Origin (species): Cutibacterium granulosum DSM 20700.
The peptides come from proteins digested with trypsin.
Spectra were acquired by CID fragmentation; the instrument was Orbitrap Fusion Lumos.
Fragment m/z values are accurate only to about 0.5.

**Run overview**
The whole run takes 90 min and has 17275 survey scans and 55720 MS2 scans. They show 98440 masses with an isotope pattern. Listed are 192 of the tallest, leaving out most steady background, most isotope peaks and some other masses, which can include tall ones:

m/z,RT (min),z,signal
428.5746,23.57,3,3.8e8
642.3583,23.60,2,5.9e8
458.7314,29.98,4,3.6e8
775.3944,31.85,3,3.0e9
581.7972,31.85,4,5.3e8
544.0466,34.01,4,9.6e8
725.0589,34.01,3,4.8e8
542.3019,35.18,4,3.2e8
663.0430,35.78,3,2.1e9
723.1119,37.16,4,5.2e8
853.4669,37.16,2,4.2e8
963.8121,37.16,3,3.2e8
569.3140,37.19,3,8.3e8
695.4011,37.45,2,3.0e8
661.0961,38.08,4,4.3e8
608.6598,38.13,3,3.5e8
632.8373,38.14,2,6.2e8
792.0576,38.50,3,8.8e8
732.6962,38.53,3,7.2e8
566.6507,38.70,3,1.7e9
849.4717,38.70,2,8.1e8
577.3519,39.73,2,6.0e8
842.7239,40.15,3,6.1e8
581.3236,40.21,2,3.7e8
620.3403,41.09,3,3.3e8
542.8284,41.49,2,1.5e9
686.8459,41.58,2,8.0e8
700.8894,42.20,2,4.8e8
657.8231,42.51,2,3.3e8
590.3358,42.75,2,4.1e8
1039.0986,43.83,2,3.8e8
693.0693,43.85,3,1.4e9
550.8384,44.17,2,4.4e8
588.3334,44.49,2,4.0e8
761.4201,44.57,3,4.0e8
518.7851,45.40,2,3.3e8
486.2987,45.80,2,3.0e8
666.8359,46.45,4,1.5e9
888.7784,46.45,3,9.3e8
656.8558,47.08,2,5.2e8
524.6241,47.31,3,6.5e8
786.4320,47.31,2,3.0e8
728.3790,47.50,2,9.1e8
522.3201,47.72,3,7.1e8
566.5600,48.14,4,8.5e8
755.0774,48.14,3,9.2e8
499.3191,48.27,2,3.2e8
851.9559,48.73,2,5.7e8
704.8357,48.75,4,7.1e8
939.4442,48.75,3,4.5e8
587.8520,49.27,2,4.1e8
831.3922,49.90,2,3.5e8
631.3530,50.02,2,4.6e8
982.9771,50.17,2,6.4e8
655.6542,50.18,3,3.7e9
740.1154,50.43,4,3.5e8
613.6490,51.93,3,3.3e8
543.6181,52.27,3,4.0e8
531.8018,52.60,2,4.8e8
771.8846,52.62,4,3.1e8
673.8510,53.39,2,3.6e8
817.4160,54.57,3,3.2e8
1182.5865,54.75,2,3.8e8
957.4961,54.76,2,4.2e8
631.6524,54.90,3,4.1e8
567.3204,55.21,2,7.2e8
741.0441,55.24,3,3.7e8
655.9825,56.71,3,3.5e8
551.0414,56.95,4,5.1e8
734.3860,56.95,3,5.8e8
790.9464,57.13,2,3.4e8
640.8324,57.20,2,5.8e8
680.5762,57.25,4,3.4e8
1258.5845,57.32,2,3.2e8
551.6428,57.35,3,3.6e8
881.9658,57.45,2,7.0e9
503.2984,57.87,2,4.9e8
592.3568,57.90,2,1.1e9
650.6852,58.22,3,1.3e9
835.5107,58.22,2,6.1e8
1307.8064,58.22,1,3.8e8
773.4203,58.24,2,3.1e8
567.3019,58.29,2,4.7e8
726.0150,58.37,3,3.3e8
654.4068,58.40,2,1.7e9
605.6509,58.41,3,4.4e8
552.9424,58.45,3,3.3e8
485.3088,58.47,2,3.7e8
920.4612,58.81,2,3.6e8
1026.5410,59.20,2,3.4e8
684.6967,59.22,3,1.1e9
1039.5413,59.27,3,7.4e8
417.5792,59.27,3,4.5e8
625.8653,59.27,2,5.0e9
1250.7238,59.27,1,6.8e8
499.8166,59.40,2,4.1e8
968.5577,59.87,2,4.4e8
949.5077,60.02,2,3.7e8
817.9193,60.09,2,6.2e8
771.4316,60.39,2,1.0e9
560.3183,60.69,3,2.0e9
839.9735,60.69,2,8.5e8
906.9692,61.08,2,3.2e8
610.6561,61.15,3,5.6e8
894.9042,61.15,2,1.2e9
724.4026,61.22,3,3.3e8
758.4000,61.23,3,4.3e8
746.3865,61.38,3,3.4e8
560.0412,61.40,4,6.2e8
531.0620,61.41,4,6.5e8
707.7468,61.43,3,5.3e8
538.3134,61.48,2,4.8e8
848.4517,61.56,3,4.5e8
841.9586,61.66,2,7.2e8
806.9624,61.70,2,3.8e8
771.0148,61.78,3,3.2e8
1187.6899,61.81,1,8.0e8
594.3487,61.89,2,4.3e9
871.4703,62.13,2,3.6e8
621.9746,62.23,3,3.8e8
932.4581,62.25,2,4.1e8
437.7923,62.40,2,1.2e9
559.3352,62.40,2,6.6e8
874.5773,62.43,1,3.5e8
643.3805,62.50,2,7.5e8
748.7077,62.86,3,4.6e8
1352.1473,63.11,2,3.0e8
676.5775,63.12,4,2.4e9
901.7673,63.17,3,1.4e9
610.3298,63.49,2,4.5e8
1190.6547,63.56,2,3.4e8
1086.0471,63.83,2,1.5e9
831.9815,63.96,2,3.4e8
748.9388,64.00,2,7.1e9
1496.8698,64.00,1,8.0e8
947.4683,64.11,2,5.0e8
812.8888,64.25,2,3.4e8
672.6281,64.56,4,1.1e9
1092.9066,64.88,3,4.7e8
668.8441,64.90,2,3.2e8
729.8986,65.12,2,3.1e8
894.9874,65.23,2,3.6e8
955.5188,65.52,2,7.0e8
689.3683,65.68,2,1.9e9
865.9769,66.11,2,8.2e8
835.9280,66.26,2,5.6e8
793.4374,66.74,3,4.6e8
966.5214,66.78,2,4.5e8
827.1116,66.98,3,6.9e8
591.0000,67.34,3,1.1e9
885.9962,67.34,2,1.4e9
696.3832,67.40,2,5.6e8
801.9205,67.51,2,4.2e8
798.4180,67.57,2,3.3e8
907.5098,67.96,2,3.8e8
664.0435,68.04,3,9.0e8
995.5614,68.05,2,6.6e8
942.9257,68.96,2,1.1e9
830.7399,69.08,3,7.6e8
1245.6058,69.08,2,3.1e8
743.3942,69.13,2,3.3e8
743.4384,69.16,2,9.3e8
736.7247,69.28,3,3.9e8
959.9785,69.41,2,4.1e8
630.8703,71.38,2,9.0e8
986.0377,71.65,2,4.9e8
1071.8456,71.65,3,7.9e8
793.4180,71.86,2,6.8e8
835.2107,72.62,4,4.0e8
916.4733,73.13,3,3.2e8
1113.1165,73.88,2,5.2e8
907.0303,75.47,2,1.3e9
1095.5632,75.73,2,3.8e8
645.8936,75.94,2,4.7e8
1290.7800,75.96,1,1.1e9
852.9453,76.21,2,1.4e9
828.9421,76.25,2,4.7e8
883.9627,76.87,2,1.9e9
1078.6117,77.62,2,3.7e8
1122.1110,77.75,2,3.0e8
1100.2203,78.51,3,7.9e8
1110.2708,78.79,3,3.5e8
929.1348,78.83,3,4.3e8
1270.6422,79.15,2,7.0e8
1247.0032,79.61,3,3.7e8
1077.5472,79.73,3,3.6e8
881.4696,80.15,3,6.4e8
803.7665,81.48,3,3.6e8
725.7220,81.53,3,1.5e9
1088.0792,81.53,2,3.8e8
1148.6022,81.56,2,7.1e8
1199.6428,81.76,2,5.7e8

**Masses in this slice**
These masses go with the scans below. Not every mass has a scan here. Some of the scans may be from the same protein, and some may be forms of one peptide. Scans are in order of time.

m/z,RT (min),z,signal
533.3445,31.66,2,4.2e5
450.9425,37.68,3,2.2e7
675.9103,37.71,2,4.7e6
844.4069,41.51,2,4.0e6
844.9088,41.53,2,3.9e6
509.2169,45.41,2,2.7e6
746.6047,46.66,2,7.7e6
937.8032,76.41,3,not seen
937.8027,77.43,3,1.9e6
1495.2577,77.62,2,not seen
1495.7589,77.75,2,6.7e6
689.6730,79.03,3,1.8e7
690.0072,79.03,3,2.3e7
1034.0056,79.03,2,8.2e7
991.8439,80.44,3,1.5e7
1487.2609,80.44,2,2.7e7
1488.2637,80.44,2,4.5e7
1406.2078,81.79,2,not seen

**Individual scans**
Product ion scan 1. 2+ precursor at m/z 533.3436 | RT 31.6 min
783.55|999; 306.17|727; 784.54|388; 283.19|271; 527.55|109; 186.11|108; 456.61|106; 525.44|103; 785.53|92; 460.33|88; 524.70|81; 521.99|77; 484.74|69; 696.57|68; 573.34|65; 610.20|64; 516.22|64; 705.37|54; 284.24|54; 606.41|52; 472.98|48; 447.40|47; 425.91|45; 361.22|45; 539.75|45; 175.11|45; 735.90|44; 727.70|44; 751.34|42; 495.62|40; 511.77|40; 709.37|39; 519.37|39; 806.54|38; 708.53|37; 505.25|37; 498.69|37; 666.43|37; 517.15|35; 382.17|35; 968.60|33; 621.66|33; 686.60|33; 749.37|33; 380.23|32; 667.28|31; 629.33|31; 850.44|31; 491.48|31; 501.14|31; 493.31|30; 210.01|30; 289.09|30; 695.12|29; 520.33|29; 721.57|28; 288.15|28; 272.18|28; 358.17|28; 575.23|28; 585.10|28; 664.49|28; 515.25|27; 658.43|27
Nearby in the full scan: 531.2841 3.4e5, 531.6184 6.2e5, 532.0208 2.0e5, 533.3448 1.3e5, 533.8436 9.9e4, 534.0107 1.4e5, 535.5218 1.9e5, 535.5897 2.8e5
Annotation:
| m/z | ion |
|---|---|
| 783.55 | y7 |
| 784.54 | y7 isotope |
| 283.19 | b3 |
| 456.61 | y8 2+ |
| 460.33 | y4 |
| 573.34 | y5 |
| 606.41 | b6 |
| 361.22 | y3 |
| 175.11 | y1 |
| 968.60 | y9 |
| 380.23 | b4 |
| 493.31 | b5 |
Best candidate: PGKPLLVSVR (99%)

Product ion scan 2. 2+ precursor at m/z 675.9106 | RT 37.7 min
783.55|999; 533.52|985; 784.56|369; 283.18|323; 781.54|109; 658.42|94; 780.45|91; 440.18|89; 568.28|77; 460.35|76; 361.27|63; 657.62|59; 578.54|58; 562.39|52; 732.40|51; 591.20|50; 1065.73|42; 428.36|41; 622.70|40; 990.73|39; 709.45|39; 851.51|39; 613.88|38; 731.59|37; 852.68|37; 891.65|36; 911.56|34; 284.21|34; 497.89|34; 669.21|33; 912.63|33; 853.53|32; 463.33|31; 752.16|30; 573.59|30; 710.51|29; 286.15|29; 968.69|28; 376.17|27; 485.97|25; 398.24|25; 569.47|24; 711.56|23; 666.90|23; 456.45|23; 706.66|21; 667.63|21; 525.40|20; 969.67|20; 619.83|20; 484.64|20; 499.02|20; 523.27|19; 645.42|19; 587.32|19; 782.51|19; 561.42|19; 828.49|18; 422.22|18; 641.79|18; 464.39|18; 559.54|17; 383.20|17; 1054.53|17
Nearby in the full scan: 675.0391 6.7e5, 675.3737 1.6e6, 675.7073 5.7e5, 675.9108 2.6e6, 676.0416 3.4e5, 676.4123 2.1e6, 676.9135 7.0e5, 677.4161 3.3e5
Compared with scan 1, this peptide measures about 285.13 Da heavier. The peaks in common include that scan's y3, y4, y7, y8 2+ and y9. Moved by the same mass: scan 1's b3 to 568.28 (b6 here), b6 to 891.65 (b9 here).
Annotation:
| m/z | ion |
|---|---|
| 783.55 | y7 |
| 533.52 | y10 2+ |
| 784.56 | y7 isotope |
| 440.18 | b5 |
| 568.28 | b6 |
| 460.35 | y4 |
| 361.27 | y3 |
| 1065.73 | y10 |
| 990.73 | b10 |
| 891.65 | b9 |
| 911.56 | y8 |
| 286.15 | b3 |
| 968.69 | y9 |
| 569.47 | b6 isotope |
| 666.90 | p-H2O 2+ |
| 456.45 | y8 2+ |
| 969.67 | y9 isotope |
| 422.22 | b5-H2O |
| 383.20 | b4 |
Best candidate: LGDPGKPLLVSVR (99%)

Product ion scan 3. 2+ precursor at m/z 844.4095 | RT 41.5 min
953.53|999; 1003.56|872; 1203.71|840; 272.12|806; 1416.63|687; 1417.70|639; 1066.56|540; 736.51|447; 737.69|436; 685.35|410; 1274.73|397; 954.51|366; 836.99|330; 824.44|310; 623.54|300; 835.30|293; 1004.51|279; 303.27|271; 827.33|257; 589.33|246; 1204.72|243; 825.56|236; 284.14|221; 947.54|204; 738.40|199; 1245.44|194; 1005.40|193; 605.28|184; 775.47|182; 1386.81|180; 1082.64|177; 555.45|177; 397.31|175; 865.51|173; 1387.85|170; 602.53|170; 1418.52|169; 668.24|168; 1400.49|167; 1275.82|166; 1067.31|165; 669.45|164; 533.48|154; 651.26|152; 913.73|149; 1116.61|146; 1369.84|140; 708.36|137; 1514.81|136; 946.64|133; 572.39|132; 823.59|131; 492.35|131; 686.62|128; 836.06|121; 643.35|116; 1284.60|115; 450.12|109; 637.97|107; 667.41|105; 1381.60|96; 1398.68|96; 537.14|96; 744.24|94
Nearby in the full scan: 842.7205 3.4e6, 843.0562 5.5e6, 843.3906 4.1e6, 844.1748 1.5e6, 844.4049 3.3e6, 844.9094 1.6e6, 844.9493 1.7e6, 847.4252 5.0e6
Annotation:
| m/z | ion |
|---|---|
| 1003.56 | y9 |
| 272.12 | y2 |
| 1416.63 | b13 |
| 1417.70 | b13 isotope |
| 685.35 | b6 |
| 835.30 | p-H2O 2+ |
| 1004.51 | y9 isotope |
| 589.33 | y5 |
| 775.47 | y6 |
| 668.24 | b6-NH3 |
| 1116.61 | y10 |
| 572.39 | b5 |
| 1284.60 | b12-NH3 |
| 667.41 | b6-H2O |
| 1398.68 | b13-H2O |
Best candidate: LSNEQLGGNWTTDPR (99%)

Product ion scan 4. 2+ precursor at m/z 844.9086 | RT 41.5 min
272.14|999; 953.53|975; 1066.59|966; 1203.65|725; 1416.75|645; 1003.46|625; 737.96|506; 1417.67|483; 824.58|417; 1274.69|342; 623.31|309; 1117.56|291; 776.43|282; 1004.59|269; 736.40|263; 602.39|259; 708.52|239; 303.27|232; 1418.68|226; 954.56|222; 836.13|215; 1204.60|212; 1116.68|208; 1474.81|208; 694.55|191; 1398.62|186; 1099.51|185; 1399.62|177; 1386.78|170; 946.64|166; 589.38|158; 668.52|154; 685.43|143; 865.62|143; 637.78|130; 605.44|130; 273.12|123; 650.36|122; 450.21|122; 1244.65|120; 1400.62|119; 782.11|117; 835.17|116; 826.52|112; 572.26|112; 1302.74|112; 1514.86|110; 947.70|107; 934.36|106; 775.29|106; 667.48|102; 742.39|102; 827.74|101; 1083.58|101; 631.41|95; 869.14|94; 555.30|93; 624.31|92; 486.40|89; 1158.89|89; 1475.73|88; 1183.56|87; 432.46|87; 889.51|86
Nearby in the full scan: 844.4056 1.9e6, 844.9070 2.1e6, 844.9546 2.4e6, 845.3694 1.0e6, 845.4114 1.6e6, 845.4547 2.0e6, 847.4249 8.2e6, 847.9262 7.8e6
Annotation:
| m/z | ion |
|---|---|
| 272.14 | y2 |
| 1416.75 | b13 |
| 1003.46 | y9 |
| 1417.67 | b13 isotope |
| 1004.59 | y9 isotope |
| 1116.68 | y10 |
| 1398.62 | b13-H2O |
| 1099.51 | b10 |
| 946.64 | y8 |
| 589.38 | y5 |
| 668.52 | b6-NH3 |
| 685.43 | b6 |
| 1244.65 | y11 |
| 572.26 | b5 |
| 947.70 | y8 isotope |
| 775.29 | y6 |
| 667.48 | b6-H2O |
| 742.39 | b7 |
| 555.30 | b5-NH3 |
| 1183.56 | b11-NH3 |
| 889.51 | y7 |
Best candidate: LSNEQLGGNWTTDPR picked at isotope +1 (99%)

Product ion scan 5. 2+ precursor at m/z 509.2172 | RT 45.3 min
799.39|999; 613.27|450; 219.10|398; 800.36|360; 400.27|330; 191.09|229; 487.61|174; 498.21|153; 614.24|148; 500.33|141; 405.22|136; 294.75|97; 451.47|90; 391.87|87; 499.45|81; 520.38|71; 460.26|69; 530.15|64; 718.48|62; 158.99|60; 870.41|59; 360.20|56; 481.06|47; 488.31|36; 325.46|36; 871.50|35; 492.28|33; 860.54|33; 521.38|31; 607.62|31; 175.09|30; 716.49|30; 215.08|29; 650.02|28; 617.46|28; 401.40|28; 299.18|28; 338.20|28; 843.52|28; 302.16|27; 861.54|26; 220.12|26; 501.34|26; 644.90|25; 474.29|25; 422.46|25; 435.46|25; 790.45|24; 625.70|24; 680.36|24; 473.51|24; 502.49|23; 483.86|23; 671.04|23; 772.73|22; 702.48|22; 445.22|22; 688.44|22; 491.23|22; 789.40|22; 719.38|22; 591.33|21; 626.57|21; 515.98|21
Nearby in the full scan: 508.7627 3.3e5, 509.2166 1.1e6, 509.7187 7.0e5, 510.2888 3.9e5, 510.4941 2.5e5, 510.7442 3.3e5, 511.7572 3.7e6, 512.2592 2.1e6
Annotation:
| m/z | ion |
|---|---|
| 799.39 | y5 |
| 613.27 | y4 |
| 219.10 | b2 |
| 800.36 | y5 isotope |
| 400.27 | y5 2+ |
| 191.09 | a2 |
| 498.21 | y3 |
| 614.24 | y4 isotope |
| 500.33 | p-H2O 2+ |
| 405.22 | b3 |
| 520.38 | b4 |
| 870.41 | y6 |
| 871.50 | y6 isotope |
| 492.28 | a4 |
| 521.38 | b4 isotope |
| 175.09 | y1 |
| 338.20 | y2 |
| 680.36 | b5 |
Best candidate: FAWDC[Carbamidomethyl]YR (99%)

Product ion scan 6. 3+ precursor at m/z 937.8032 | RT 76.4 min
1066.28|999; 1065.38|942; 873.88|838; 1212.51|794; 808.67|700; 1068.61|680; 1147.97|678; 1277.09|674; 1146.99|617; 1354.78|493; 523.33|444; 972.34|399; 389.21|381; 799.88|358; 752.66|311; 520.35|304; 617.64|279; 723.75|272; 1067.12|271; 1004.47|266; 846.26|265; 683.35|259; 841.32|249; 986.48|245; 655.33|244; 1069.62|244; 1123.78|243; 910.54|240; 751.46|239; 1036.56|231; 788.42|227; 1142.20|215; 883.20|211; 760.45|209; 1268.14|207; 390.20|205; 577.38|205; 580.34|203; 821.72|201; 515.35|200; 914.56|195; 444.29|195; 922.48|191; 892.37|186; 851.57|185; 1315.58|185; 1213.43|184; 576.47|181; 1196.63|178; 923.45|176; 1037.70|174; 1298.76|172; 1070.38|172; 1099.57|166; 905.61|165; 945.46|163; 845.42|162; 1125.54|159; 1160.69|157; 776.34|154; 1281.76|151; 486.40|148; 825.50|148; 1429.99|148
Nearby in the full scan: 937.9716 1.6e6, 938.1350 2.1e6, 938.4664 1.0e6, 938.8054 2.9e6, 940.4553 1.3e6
Annotation:
| m/z | ion |
|---|---|
| 1065.38 | y20 2+ |
| 1212.51 | y22 2+ |
| 808.67 | y15 2+ or y22 3+ |
| 1277.09 | b23 2+ |
| 1146.99 | y21 2+ |
| 972.34 | y18 2+ |
| 389.21 | b3 |
| 520.35 | b4 |
| 723.75 | y13 2+ |
| 683.35 | b5 |
| 655.33 | a5 |
| 1036.56 | y19 2+ |
| 922.48 | y17 2+ |
| 1196.63 | b10 |
| 845.42 | b15 2+ |
Best candidate: FIQMYGEVVEGIDAHVYEDALTALK (90%)

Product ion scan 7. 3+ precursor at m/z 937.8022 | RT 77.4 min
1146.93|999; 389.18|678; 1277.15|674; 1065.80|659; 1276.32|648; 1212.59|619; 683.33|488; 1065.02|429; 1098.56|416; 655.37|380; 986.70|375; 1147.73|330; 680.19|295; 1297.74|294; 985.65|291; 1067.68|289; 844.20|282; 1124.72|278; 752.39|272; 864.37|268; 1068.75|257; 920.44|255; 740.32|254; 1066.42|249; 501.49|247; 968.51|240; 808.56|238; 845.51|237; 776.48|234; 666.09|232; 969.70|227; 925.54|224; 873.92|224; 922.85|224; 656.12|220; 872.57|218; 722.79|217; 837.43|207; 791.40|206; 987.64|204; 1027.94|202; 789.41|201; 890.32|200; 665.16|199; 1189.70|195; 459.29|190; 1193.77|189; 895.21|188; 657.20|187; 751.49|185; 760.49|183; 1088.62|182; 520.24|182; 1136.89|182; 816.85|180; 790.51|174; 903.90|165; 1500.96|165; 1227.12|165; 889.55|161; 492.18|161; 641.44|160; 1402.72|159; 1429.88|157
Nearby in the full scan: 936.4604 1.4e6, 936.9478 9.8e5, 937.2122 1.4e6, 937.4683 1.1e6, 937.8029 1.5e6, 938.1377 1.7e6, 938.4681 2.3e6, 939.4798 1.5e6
The same precursor as scan 6. Shared peaks include scan 6's b3, b4, b5, b15 2+, y17 2+, y20 2+, y21 2+ and y22 2+.
Annotation:
| m/z | ion |
|---|---|
| 1146.93 | y21 2+ |
| 389.18 | b3 |
| 1276.32 | y23 2+ |
| 1212.59 | y22 2+ |
| 683.33 | b5 |
| 1065.02 | y20 2+ |
| 1098.56 | b19 2+ |
| 655.37 | a5 |
| 1067.68 | b9 |
| 740.32 | b6 |
| 968.51 | b8 |
| 808.56 | y15 2+ or y22 3+ |
| 845.51 | b15 2+ |
| 666.09 | y12 2+ |
| 922.85 | y17 2+ |
| 895.21 | b16 2+ |
| 520.24 | b4 |
Best candidate: FIQMYGEVVEGIDAHVYEDALTALK (99%)

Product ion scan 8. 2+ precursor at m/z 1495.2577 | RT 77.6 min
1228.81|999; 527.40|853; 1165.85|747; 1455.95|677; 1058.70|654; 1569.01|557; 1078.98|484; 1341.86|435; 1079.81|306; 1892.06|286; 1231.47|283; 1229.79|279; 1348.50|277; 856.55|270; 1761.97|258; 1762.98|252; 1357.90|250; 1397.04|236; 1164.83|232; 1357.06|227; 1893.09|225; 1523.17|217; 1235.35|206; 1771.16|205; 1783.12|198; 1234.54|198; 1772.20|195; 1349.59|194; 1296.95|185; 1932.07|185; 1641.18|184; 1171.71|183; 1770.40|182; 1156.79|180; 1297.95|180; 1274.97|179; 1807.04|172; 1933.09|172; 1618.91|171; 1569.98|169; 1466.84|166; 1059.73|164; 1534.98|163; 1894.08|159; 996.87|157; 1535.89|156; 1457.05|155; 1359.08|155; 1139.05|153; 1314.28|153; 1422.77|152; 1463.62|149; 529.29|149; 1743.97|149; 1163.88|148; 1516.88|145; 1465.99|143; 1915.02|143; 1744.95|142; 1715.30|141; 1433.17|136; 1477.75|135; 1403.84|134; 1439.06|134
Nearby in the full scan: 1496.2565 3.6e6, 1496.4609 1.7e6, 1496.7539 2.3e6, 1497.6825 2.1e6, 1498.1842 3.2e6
Annotation:
| m/z | ion |
|---|---|
| 1228.81 | y12 |
| 527.40 | y5 |
| 1165.85 | y22 2+ |
| 1455.95 | y14 |
| 1058.70 | y10 |
| 1569.01 | y15 |
| 1341.86 | y13 |
| 1231.47 | y23 2+ |
| 1229.79 | y12 isotope |
| 856.55 | y8 |
| 1761.97 | b17 |
| 1762.98 | b17 isotope |
| 1783.12 | y17 |
| 1932.07 | b19 |
| 1171.71 | y11 |
| 1274.97 | y24 2+ |
| 1933.09 | b19 isotope |
| 1569.98 | y15 isotope |
| 1059.73 | y10 isotope |
| 1534.98 | b15 |
| 1535.89 | b15 isotope |
| 1457.05 | y14 isotope |
| 529.29 | b6 |
| 1743.97 | b17-H2O |
| 1516.88 | b15-H2O |
| 1915.02 | b19-NH3 |
| 1403.84 | b14-H2O |
Best candidate: SGAIISMPGMM[Oxidation]DTILNLGISDETVPAIAR (55%); else SGAIISMPGM[Oxidation]MDTILNLGISDETVPAIAR (35%); else another sequence or form (10%)

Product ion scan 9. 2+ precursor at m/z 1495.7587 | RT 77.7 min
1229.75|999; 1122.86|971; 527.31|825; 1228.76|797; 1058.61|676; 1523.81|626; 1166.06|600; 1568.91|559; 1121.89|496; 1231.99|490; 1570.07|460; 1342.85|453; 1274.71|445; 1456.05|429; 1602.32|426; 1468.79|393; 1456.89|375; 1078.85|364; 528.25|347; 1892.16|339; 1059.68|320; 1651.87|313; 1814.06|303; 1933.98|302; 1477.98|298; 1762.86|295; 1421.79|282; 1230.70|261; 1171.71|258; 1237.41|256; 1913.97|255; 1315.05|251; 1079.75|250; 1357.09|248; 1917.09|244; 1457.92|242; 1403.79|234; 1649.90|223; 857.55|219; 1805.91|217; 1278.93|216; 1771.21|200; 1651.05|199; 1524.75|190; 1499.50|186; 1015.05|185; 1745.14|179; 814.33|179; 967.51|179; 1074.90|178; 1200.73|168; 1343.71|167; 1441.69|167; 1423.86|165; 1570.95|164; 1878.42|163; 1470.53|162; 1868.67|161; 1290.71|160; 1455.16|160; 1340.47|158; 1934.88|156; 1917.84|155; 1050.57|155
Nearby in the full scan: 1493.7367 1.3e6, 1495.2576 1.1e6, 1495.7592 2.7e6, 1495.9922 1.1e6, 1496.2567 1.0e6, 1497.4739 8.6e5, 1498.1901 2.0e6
Annotation:
| m/z | ion |
|---|---|
| 527.31 | y5 |
| 1228.76 | y12 |
| 1058.61 | y10 |
| 1166.06 | y22 2+ |
| 1568.91 | y15 |
| 1570.07 | y15 isotope |
| 1274.71 | y24 2+ |
| 1456.05 | y14 |
| 1456.89 | y14 isotope |
| 528.25 | y5 isotope |
| 1059.68 | y10 isotope |
| 1421.79 | b14 |
| 1171.71 | y11 |
| 1913.97 | b19-H2O |
| 1403.79 | b14-H2O |
| 814.33 | b9 |
| 1290.71 | b13-H2O |
Best candidate: SGAIISMPGMM[Oxidation]DTILNLGISDETVPAIAR picked at isotope +1 (30%); else SGAIISMPGM[Oxidation]MDTILNLGISDETVPAIAR picked at isotope +1 (30%); else SGAIISM[Oxidation]PGMMDTILNLGISDETVPAIAR picked at isotope +1 (15%); else SGAIISMPGM[Oxidation]MDTILN[Deamidated]LGISDETVPAIAR (15%)

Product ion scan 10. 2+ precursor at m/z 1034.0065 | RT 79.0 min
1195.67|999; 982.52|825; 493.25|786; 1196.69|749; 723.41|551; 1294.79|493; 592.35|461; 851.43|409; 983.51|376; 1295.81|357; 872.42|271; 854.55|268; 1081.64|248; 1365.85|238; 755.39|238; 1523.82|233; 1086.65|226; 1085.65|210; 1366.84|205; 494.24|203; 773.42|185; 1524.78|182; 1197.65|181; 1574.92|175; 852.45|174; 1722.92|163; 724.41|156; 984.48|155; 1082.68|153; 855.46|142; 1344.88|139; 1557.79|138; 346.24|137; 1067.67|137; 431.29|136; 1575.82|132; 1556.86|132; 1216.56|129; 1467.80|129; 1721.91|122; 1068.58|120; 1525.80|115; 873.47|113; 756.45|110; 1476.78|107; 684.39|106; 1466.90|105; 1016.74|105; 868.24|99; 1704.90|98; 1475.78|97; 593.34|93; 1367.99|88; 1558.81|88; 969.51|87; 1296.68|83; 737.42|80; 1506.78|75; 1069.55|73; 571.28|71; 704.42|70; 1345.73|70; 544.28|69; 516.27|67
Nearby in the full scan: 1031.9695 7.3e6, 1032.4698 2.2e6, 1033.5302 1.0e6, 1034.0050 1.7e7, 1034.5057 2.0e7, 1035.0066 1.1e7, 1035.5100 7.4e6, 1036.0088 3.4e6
Annotation:
| m/z | ion |
|---|---|
| 1195.67 | y10 |
| 982.52 | y8 |
| 493.25 | y4 |
| 1196.69 | y10 isotope |
| 723.41 | y6 |
| 1294.79 | y11 |
| 592.35 | y5 |
| 851.43 | y7 |
| 983.51 | y8 isotope |
| 1295.81 | y11 isotope |
| 872.42 | b9 |
| 854.55 | b9-H2O |
| 1081.64 | y9 |
| 1365.85 | y12 |
| 755.39 | b8-H2O |
| 1523.82 | y14 |
| 1085.65 | b11 |
| 1366.84 | y12 isotope |
| 494.24 | y4 isotope |
| 773.42 | b8 |
| 1524.78 | y14 isotope |
| 1574.92 | b15 |
| 852.45 | y7 isotope |
| 724.41 | y6 isotope |
| 1082.68 | y9 isotope |
| 855.46 | b9-H2O isotope |
| 1557.79 | b15-NH3 |
| 346.24 | y3 |
| 1067.67 | b11-H2O |
| 431.29 | b4 |
| 1575.82 | b15 isotope |
| 1556.86 | b15-H2O |
| 1216.56 | b12 |
| 1721.91 | b16 |
| 873.47 | b9 isotope |
| 756.45 | b8-H2O isotope |
| 1476.78 | b14 isotope |
| 684.39 | b7-H2O |
| 1466.90 | y13 |
| 1704.90 | b16-NH3 |
| 1475.78 | b14 |
| 593.34 | y5 isotope |
| 1558.81 | b15-NH3 isotope |
| 969.51 | b10-NH3 |
| 1506.78 | y14-NH3 |
| 544.28 | b5 |
| 516.27 | a5 |
Best candidate: ISDDLGTAVNVMQMVFGNR (99%)

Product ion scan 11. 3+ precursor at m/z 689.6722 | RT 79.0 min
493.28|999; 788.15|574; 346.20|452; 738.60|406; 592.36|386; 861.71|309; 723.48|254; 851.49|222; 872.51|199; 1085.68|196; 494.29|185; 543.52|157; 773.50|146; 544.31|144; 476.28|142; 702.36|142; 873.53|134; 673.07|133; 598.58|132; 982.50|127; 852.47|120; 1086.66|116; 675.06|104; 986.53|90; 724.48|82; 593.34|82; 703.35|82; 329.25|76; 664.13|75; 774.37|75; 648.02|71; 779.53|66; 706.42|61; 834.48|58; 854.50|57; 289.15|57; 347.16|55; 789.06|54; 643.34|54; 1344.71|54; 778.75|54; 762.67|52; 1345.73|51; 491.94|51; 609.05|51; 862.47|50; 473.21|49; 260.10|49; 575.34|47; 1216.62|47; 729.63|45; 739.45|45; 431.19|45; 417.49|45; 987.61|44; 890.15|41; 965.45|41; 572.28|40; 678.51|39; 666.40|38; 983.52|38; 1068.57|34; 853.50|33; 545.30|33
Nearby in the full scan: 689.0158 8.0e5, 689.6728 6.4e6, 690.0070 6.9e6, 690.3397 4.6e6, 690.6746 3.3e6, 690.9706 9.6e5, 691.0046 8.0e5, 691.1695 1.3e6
The same neutral mass as scan 10, in a different charge state and at about the same time. The peaks in common include that scan's b11, b12, y3, y4, y5, y6, y7 and y8.
Annotation:
| m/z | ion |
|---|---|
| 493.28 | y4 |
| 788.15 | b15 2+ |
| 346.20 | y3 |
| 738.60 | b14 2+ |
| 592.36 | y5 |
| 861.71 | b16 2+ |
| 723.48 | y6 |
| 851.49 | y7 |
| 872.51 | b9 |
| 1085.68 | b11 |
| 494.29 | y4 isotope |
| 543.52 | b11 2+ |
| 773.50 | b8 |
| 476.28 | y4-NH3 |
| 702.36 | b7 |
| 873.53 | b9 isotope |
| 673.07 | b13 2+ |
| 598.58 | y10 2+ |
| 982.50 | y8 |
| 852.47 | y7 isotope |
| 1086.66 | b11 isotope |
| 675.06 | y12-NH3 2+ |
| 986.53 | b10 |
| 724.48 | y6 isotope |
| 593.34 | y5 isotope |
| 703.35 | b7 isotope |
| 329.25 | y3-NH3 |
| 774.37 | b8 isotope |
| 648.02 | y11 2+ |
| 706.42 | y6-NH3 |
| 834.48 | y7-NH3 |
| 854.50 | b9-H2O |
| 289.15 | y2 |
| 1344.71 | b13 |
| 762.67 | y14 2+ |
| 1345.73 | b13 isotope |
| 491.94 | y8 2+ |
| 609.05 | b12 2+ |
| 575.34 | y5-NH3 |
| 1216.62 | b12 |
| 431.19 | b4 |
| 987.61 | b10 isotope |
| 890.15 | b17 2+ |
| 965.45 | y8-NH3 |
| 983.52 | y8 isotope |
| 1068.57 | b11-NH3 |
Best candidate: ISDDLGTAVNVMQMVFGNR (99%)

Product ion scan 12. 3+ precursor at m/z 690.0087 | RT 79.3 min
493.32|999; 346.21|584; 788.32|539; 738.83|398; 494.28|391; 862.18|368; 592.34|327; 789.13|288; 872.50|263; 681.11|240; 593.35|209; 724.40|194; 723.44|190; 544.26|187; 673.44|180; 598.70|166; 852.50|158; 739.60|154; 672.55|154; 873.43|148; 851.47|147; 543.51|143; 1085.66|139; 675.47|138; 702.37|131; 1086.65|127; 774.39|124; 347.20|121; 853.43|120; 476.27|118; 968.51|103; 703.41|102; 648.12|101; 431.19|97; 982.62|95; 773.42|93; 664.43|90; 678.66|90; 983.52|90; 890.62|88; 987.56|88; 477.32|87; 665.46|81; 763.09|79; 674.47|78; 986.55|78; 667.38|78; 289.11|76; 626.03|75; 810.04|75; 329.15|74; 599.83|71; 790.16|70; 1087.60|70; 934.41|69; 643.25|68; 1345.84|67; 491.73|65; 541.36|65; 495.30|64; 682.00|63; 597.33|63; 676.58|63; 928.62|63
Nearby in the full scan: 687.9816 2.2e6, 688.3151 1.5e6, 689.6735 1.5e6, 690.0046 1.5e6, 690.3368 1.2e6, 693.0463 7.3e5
Against scan 10, the neutral mass is about 1.01 Da heavier. The peaks in common include scan 10's b8, b9, y3, y4, y5, y6, y7 and y8.
Annotation:
| m/z | ion |
|---|---|
| 493.32 | y4 |
| 346.21 | y3 |
| 788.32 | b15 2+ |
| 738.83 | b14 2+ |
| 862.18 | b16 2+ |
| 592.34 | y5 |
| 872.50 | b9 |
| 723.44 | y6 |
| 544.26 | b5 |
| 673.44 | b13 2+ |
| 598.70 | y10 2+ |
| 873.43 | b9 isotope |
| 851.47 | y7 |
| 702.37 | b7 |
| 476.27 | y4-NH3 |
| 431.19 | b4 |
| 982.62 | y8 |
| 773.42 | b8 |
| 664.43 | b13-H2O 2+ |
| 890.62 | b17 2+ |
| 987.56 | b10 |
| 763.09 | y14 2+ |
| 289.11 | y2 |
| 329.15 | y3-NH3 |
| 934.41 | y17 2+ |
| 1345.84 | b13 |
| 491.73 | y8 2+ |
| 541.36 | y9 2+ |
Best candidate: ISDDLGTAVN[Deamidated]VMQMVFGNR (85%); else another sequence or form (15%)

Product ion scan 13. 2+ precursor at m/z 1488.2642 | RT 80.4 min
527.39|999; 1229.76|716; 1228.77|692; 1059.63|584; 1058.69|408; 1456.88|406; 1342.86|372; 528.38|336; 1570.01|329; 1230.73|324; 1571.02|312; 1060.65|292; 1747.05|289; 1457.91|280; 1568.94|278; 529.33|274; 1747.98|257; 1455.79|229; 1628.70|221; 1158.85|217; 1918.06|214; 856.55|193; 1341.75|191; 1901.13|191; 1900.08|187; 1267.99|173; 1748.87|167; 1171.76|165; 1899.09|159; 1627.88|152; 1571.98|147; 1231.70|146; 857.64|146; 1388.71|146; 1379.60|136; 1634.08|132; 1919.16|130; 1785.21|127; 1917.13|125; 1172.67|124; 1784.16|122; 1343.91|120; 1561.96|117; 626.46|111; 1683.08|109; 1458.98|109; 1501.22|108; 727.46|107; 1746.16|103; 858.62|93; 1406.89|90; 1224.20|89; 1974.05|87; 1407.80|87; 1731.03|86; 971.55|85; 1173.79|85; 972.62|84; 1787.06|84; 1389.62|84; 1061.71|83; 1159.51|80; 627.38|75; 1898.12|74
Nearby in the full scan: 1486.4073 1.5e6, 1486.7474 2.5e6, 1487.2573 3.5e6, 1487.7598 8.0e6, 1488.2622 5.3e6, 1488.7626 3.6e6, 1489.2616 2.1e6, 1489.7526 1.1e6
Annotation:
| m/z | ion |
|---|---|
| 527.39 | y5 |
| 1228.77 | y12 |
| 1058.69 | y10 |
| 1456.88 | y14 |
| 528.38 | y5 isotope |
| 1570.01 | y15 |
| 1571.02 | y15 isotope |
| 1747.05 | b17 |
| 1457.91 | y14 isotope |
| 1747.98 | b17 isotope |
| 856.55 | y8 |
| 1341.75 | y13 |
| 1171.76 | y11 |
| 1899.09 | y18 or b19-H2O |
| 1785.21 | y17 isotope |
| 1917.13 | b19 |
| 1172.67 | y11 isotope |
| 1784.16 | y17 |
| 626.46 | y6 |
| 1683.08 | y16 |
| 727.46 | y7 |
| 971.55 | y9 |
Best candidate: SGAIISMPGMMDTILN[Deamidated]LGISDETVPAIAR picked at isotope +1 (90%)

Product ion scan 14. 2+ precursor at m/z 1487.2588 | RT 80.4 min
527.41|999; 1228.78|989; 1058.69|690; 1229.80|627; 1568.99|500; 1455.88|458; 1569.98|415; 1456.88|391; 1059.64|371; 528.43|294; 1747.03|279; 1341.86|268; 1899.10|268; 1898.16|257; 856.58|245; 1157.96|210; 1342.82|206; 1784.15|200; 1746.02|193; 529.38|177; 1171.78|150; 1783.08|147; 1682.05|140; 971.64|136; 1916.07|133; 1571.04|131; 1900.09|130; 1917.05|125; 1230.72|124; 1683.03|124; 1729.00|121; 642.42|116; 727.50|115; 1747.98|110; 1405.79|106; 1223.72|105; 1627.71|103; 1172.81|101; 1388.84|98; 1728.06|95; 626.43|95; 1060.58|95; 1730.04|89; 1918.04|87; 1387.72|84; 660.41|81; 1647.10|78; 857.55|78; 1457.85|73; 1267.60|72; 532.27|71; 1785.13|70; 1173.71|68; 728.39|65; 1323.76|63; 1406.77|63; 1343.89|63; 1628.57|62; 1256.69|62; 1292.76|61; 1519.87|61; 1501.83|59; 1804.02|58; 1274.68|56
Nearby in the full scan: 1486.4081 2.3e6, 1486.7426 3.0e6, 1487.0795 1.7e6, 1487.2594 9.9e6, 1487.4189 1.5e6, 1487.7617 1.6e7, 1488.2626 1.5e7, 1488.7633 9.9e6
Annotation:
| m/z | ion |
|---|---|
| 527.41 | y5 |
| 1228.78 | y12 |
| 1058.69 | y10 |
| 1229.80 | y12 isotope |
| 1568.99 | y15 |
| 1455.88 | y14 |
| 1569.98 | y15 isotope |
| 1456.88 | y14 isotope |
| 1059.64 | y10 isotope |
| 528.43 | y5 isotope |
| 1341.86 | y13 |
| 1898.16 | y18 |
| 856.58 | y8 |
| 1157.96 | y22 2+ |
| 1342.82 | y13 isotope |
| 1784.15 | y17 isotope |
| 1746.02 | b17 |
| 529.38 | b6 |
| 1171.78 | y11 |
| 1783.08 | y17 |
| 1682.05 | y16 |
| 971.64 | y9 |
| 1916.07 | b19 |
| 1917.05 | b19 isotope |
| 1683.03 | y16 isotope |
| 1729.00 | b17-NH3 |
| 642.42 | b7-H2O |
| 727.50 | y7 |
| 1405.79 | b14 |
| 1172.81 | y11 isotope |
| 1728.06 | b17-H2O |
| 626.43 | y6 |
| 1730.04 | b17-NH3 isotope |
| 1387.72 | b14-H2O |
| 660.41 | b7 |
| 857.55 | y8 isotope |
| 728.39 | y7 isotope |
| 1406.77 | b14 isotope |
| 1292.76 | b13 |
| 1501.83 | b15-NH3 |
| 1274.68 | b13-H2O |
Best candidate: SGAIISMPGMMDTILNLGISDETVPAIAR (99%)

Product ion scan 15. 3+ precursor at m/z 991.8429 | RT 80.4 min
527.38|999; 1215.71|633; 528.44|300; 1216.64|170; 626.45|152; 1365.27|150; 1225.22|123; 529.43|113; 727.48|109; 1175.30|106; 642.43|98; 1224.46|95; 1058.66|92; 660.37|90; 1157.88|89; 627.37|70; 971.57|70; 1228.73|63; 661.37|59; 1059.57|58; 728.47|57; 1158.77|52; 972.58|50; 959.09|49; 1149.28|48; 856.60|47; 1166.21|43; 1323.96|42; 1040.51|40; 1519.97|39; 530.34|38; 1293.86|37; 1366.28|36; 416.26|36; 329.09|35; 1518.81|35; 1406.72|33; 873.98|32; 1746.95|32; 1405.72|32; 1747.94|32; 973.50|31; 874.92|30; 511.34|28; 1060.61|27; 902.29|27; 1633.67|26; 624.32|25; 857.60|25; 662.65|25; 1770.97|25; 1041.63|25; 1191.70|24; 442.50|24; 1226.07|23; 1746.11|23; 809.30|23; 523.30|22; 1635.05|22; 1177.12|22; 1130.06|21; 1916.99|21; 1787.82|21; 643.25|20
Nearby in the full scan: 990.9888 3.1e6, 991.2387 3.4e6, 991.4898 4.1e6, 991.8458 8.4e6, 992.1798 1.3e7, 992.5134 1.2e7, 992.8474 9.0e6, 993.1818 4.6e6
The same neutral mass as scan 14, at another charge and at about the same time. Shared peaks include that scan's y5, y6, y7, y8, y9, y10, y12 and y22 2+.
Annotation:
| m/z | ion |
|---|---|
| 527.38 | y5 |
| 528.44 | y5 isotope |
| 626.45 | y6 |
| 727.48 | y7 |
| 642.43 | b7-H2O |
| 1224.46 | b24 2+ |
| 1058.66 | y10 |
| 660.37 | b7 |
| 1157.88 | y22 2+ |
| 627.37 | y6 isotope |
| 971.57 | y9 |
| 1228.73 | y12 |
| 972.58 | y9 isotope |
| 856.60 | y8 |
| 1040.51 | y10-H2O |
| 1519.97 | b15 isotope |
| 329.09 | b4 |
| 1518.81 | b15 |
| 1405.72 | b14 |
| 511.34 | b6-H2O |
| 857.60 | y8 isotope |
| 1191.70 | b12 |
| 643.25 | b7-H2O isotope |
Best candidate: SGAIISMPGMMDTILNLGISDETVPAIAR (99%)

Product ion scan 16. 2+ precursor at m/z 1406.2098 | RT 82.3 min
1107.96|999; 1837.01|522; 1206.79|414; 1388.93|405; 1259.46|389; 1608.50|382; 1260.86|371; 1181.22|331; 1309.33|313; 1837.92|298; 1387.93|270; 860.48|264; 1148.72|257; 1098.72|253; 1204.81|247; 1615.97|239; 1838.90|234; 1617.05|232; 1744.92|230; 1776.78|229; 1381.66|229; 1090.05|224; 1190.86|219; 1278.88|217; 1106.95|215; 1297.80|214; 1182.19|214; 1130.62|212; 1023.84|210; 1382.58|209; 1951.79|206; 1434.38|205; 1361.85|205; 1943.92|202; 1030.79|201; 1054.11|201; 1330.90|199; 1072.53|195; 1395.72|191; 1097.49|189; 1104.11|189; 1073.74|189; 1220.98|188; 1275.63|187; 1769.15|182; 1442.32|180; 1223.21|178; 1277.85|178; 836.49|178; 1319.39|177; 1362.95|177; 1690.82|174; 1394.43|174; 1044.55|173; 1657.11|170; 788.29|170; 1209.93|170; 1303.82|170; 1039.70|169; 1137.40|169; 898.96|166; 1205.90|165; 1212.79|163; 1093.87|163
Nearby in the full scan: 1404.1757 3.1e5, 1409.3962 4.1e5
Annotation:
| m/z | ion |
|---|---|
| 1259.46 | y11 |
| 860.48 | y8 |
| 1098.72 | b19 2+ |
| 1615.97 | y15 |
| 1617.05 | y15 isotope |
| 1744.92 | y16 |
| 1951.79 | b17 |
| 1330.90 | y12 |
| 1039.70 | a9 |
Best candidate: FIQMYGEVVEGIDAHVYEDALTALK (90%)

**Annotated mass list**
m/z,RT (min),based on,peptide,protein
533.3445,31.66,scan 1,PGKPLLVSVR,"Pyruvate, phosphate dikinase (A0A9X5LTI5)"
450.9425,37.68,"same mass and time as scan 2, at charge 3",LGDPGKPLLVSVR,"Pyruvate, phosphate dikinase (A0A9X5LTI5)"
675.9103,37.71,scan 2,LGDPGKPLLVSVR,"Pyruvate, phosphate dikinase (A0A9X5LTI5)"
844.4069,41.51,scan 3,LSNEQLGGNWTTDPR,"Pyruvate, phosphate dikinase (A0A9X5LTI5)"
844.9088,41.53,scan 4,LSNEQLGGNWTTDPR picked at isotope +1,"Pyruvate, phosphate dikinase (A0A9X5LTI5)"
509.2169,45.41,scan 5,FAWDC[Carbamidomethyl]YR,"Pyruvate, phosphate dikinase (A0A9X5LTI5)"
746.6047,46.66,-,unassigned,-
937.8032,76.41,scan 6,FIQMYGEVVEGIDAHVYEDALTALK,"Pyruvate, phosphate dikinase (A0A9X5LTI5)"
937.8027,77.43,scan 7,FIQMYGEVVEGIDAHVYEDALTALK,"Pyruvate, phosphate dikinase (A0A9X5LTI5)"
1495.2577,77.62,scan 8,SGAIISMPGMM[Oxidation]DTILNLGISDETVPAIAR (site uncertain),"Pyruvate, phosphate dikinase (A0A9X5LTI5)"
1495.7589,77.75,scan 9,SGAIISMPGMM[Oxidation]DTILNLGISDETVPAIAR picked at isotope +1 (modification uncertain),"Pyruvate, phosphate dikinase (A0A9X5LTI5)"
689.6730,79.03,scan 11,ISDDLGTAVNVMQMVFGNR,"Pyruvate, phosphate dikinase (A0A9X5LTI5)"
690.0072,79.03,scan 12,ISDDLGTAVN[Deamidated]VMQMVFGNR,"Pyruvate, phosphate dikinase (A0A9X5LTI5)"
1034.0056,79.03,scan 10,ISDDLGTAVNVMQMVFGNR,"Pyruvate, phosphate dikinase (A0A9X5LTI5)"
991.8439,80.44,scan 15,SGAIISMPGMMDTILNLGISDETVPAIAR,"Pyruvate, phosphate dikinase (A0A9X5LTI5)"
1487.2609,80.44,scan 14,SGAIISMPGMMDTILNLGISDETVPAIAR,"Pyruvate, phosphate dikinase (A0A9X5LTI5)"
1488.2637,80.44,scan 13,SGAIISMPGMMDTILN[Deamidated]LGISDETVPAIAR picked at isotope +1,"Pyruvate, phosphate dikinase (A0A9X5LTI5)"
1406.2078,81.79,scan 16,FIQMYGEVVEGIDAHVYEDALTALK,"Pyruvate, phosphate dikinase (A0A9X5LTI5)"

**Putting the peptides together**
- Scans 1, 2, 3, 4, 5, 6, 7, 8, 9, 10, 11, 12, 13, 14, 15 and 16: 7 peptides of Pyruvate, phosphate dikinase (L860_06330, A0A9X5LTI5). These scans cover residues 81-122, 129-135, 137-161, 187-201 and 229-247 of its 885 residues.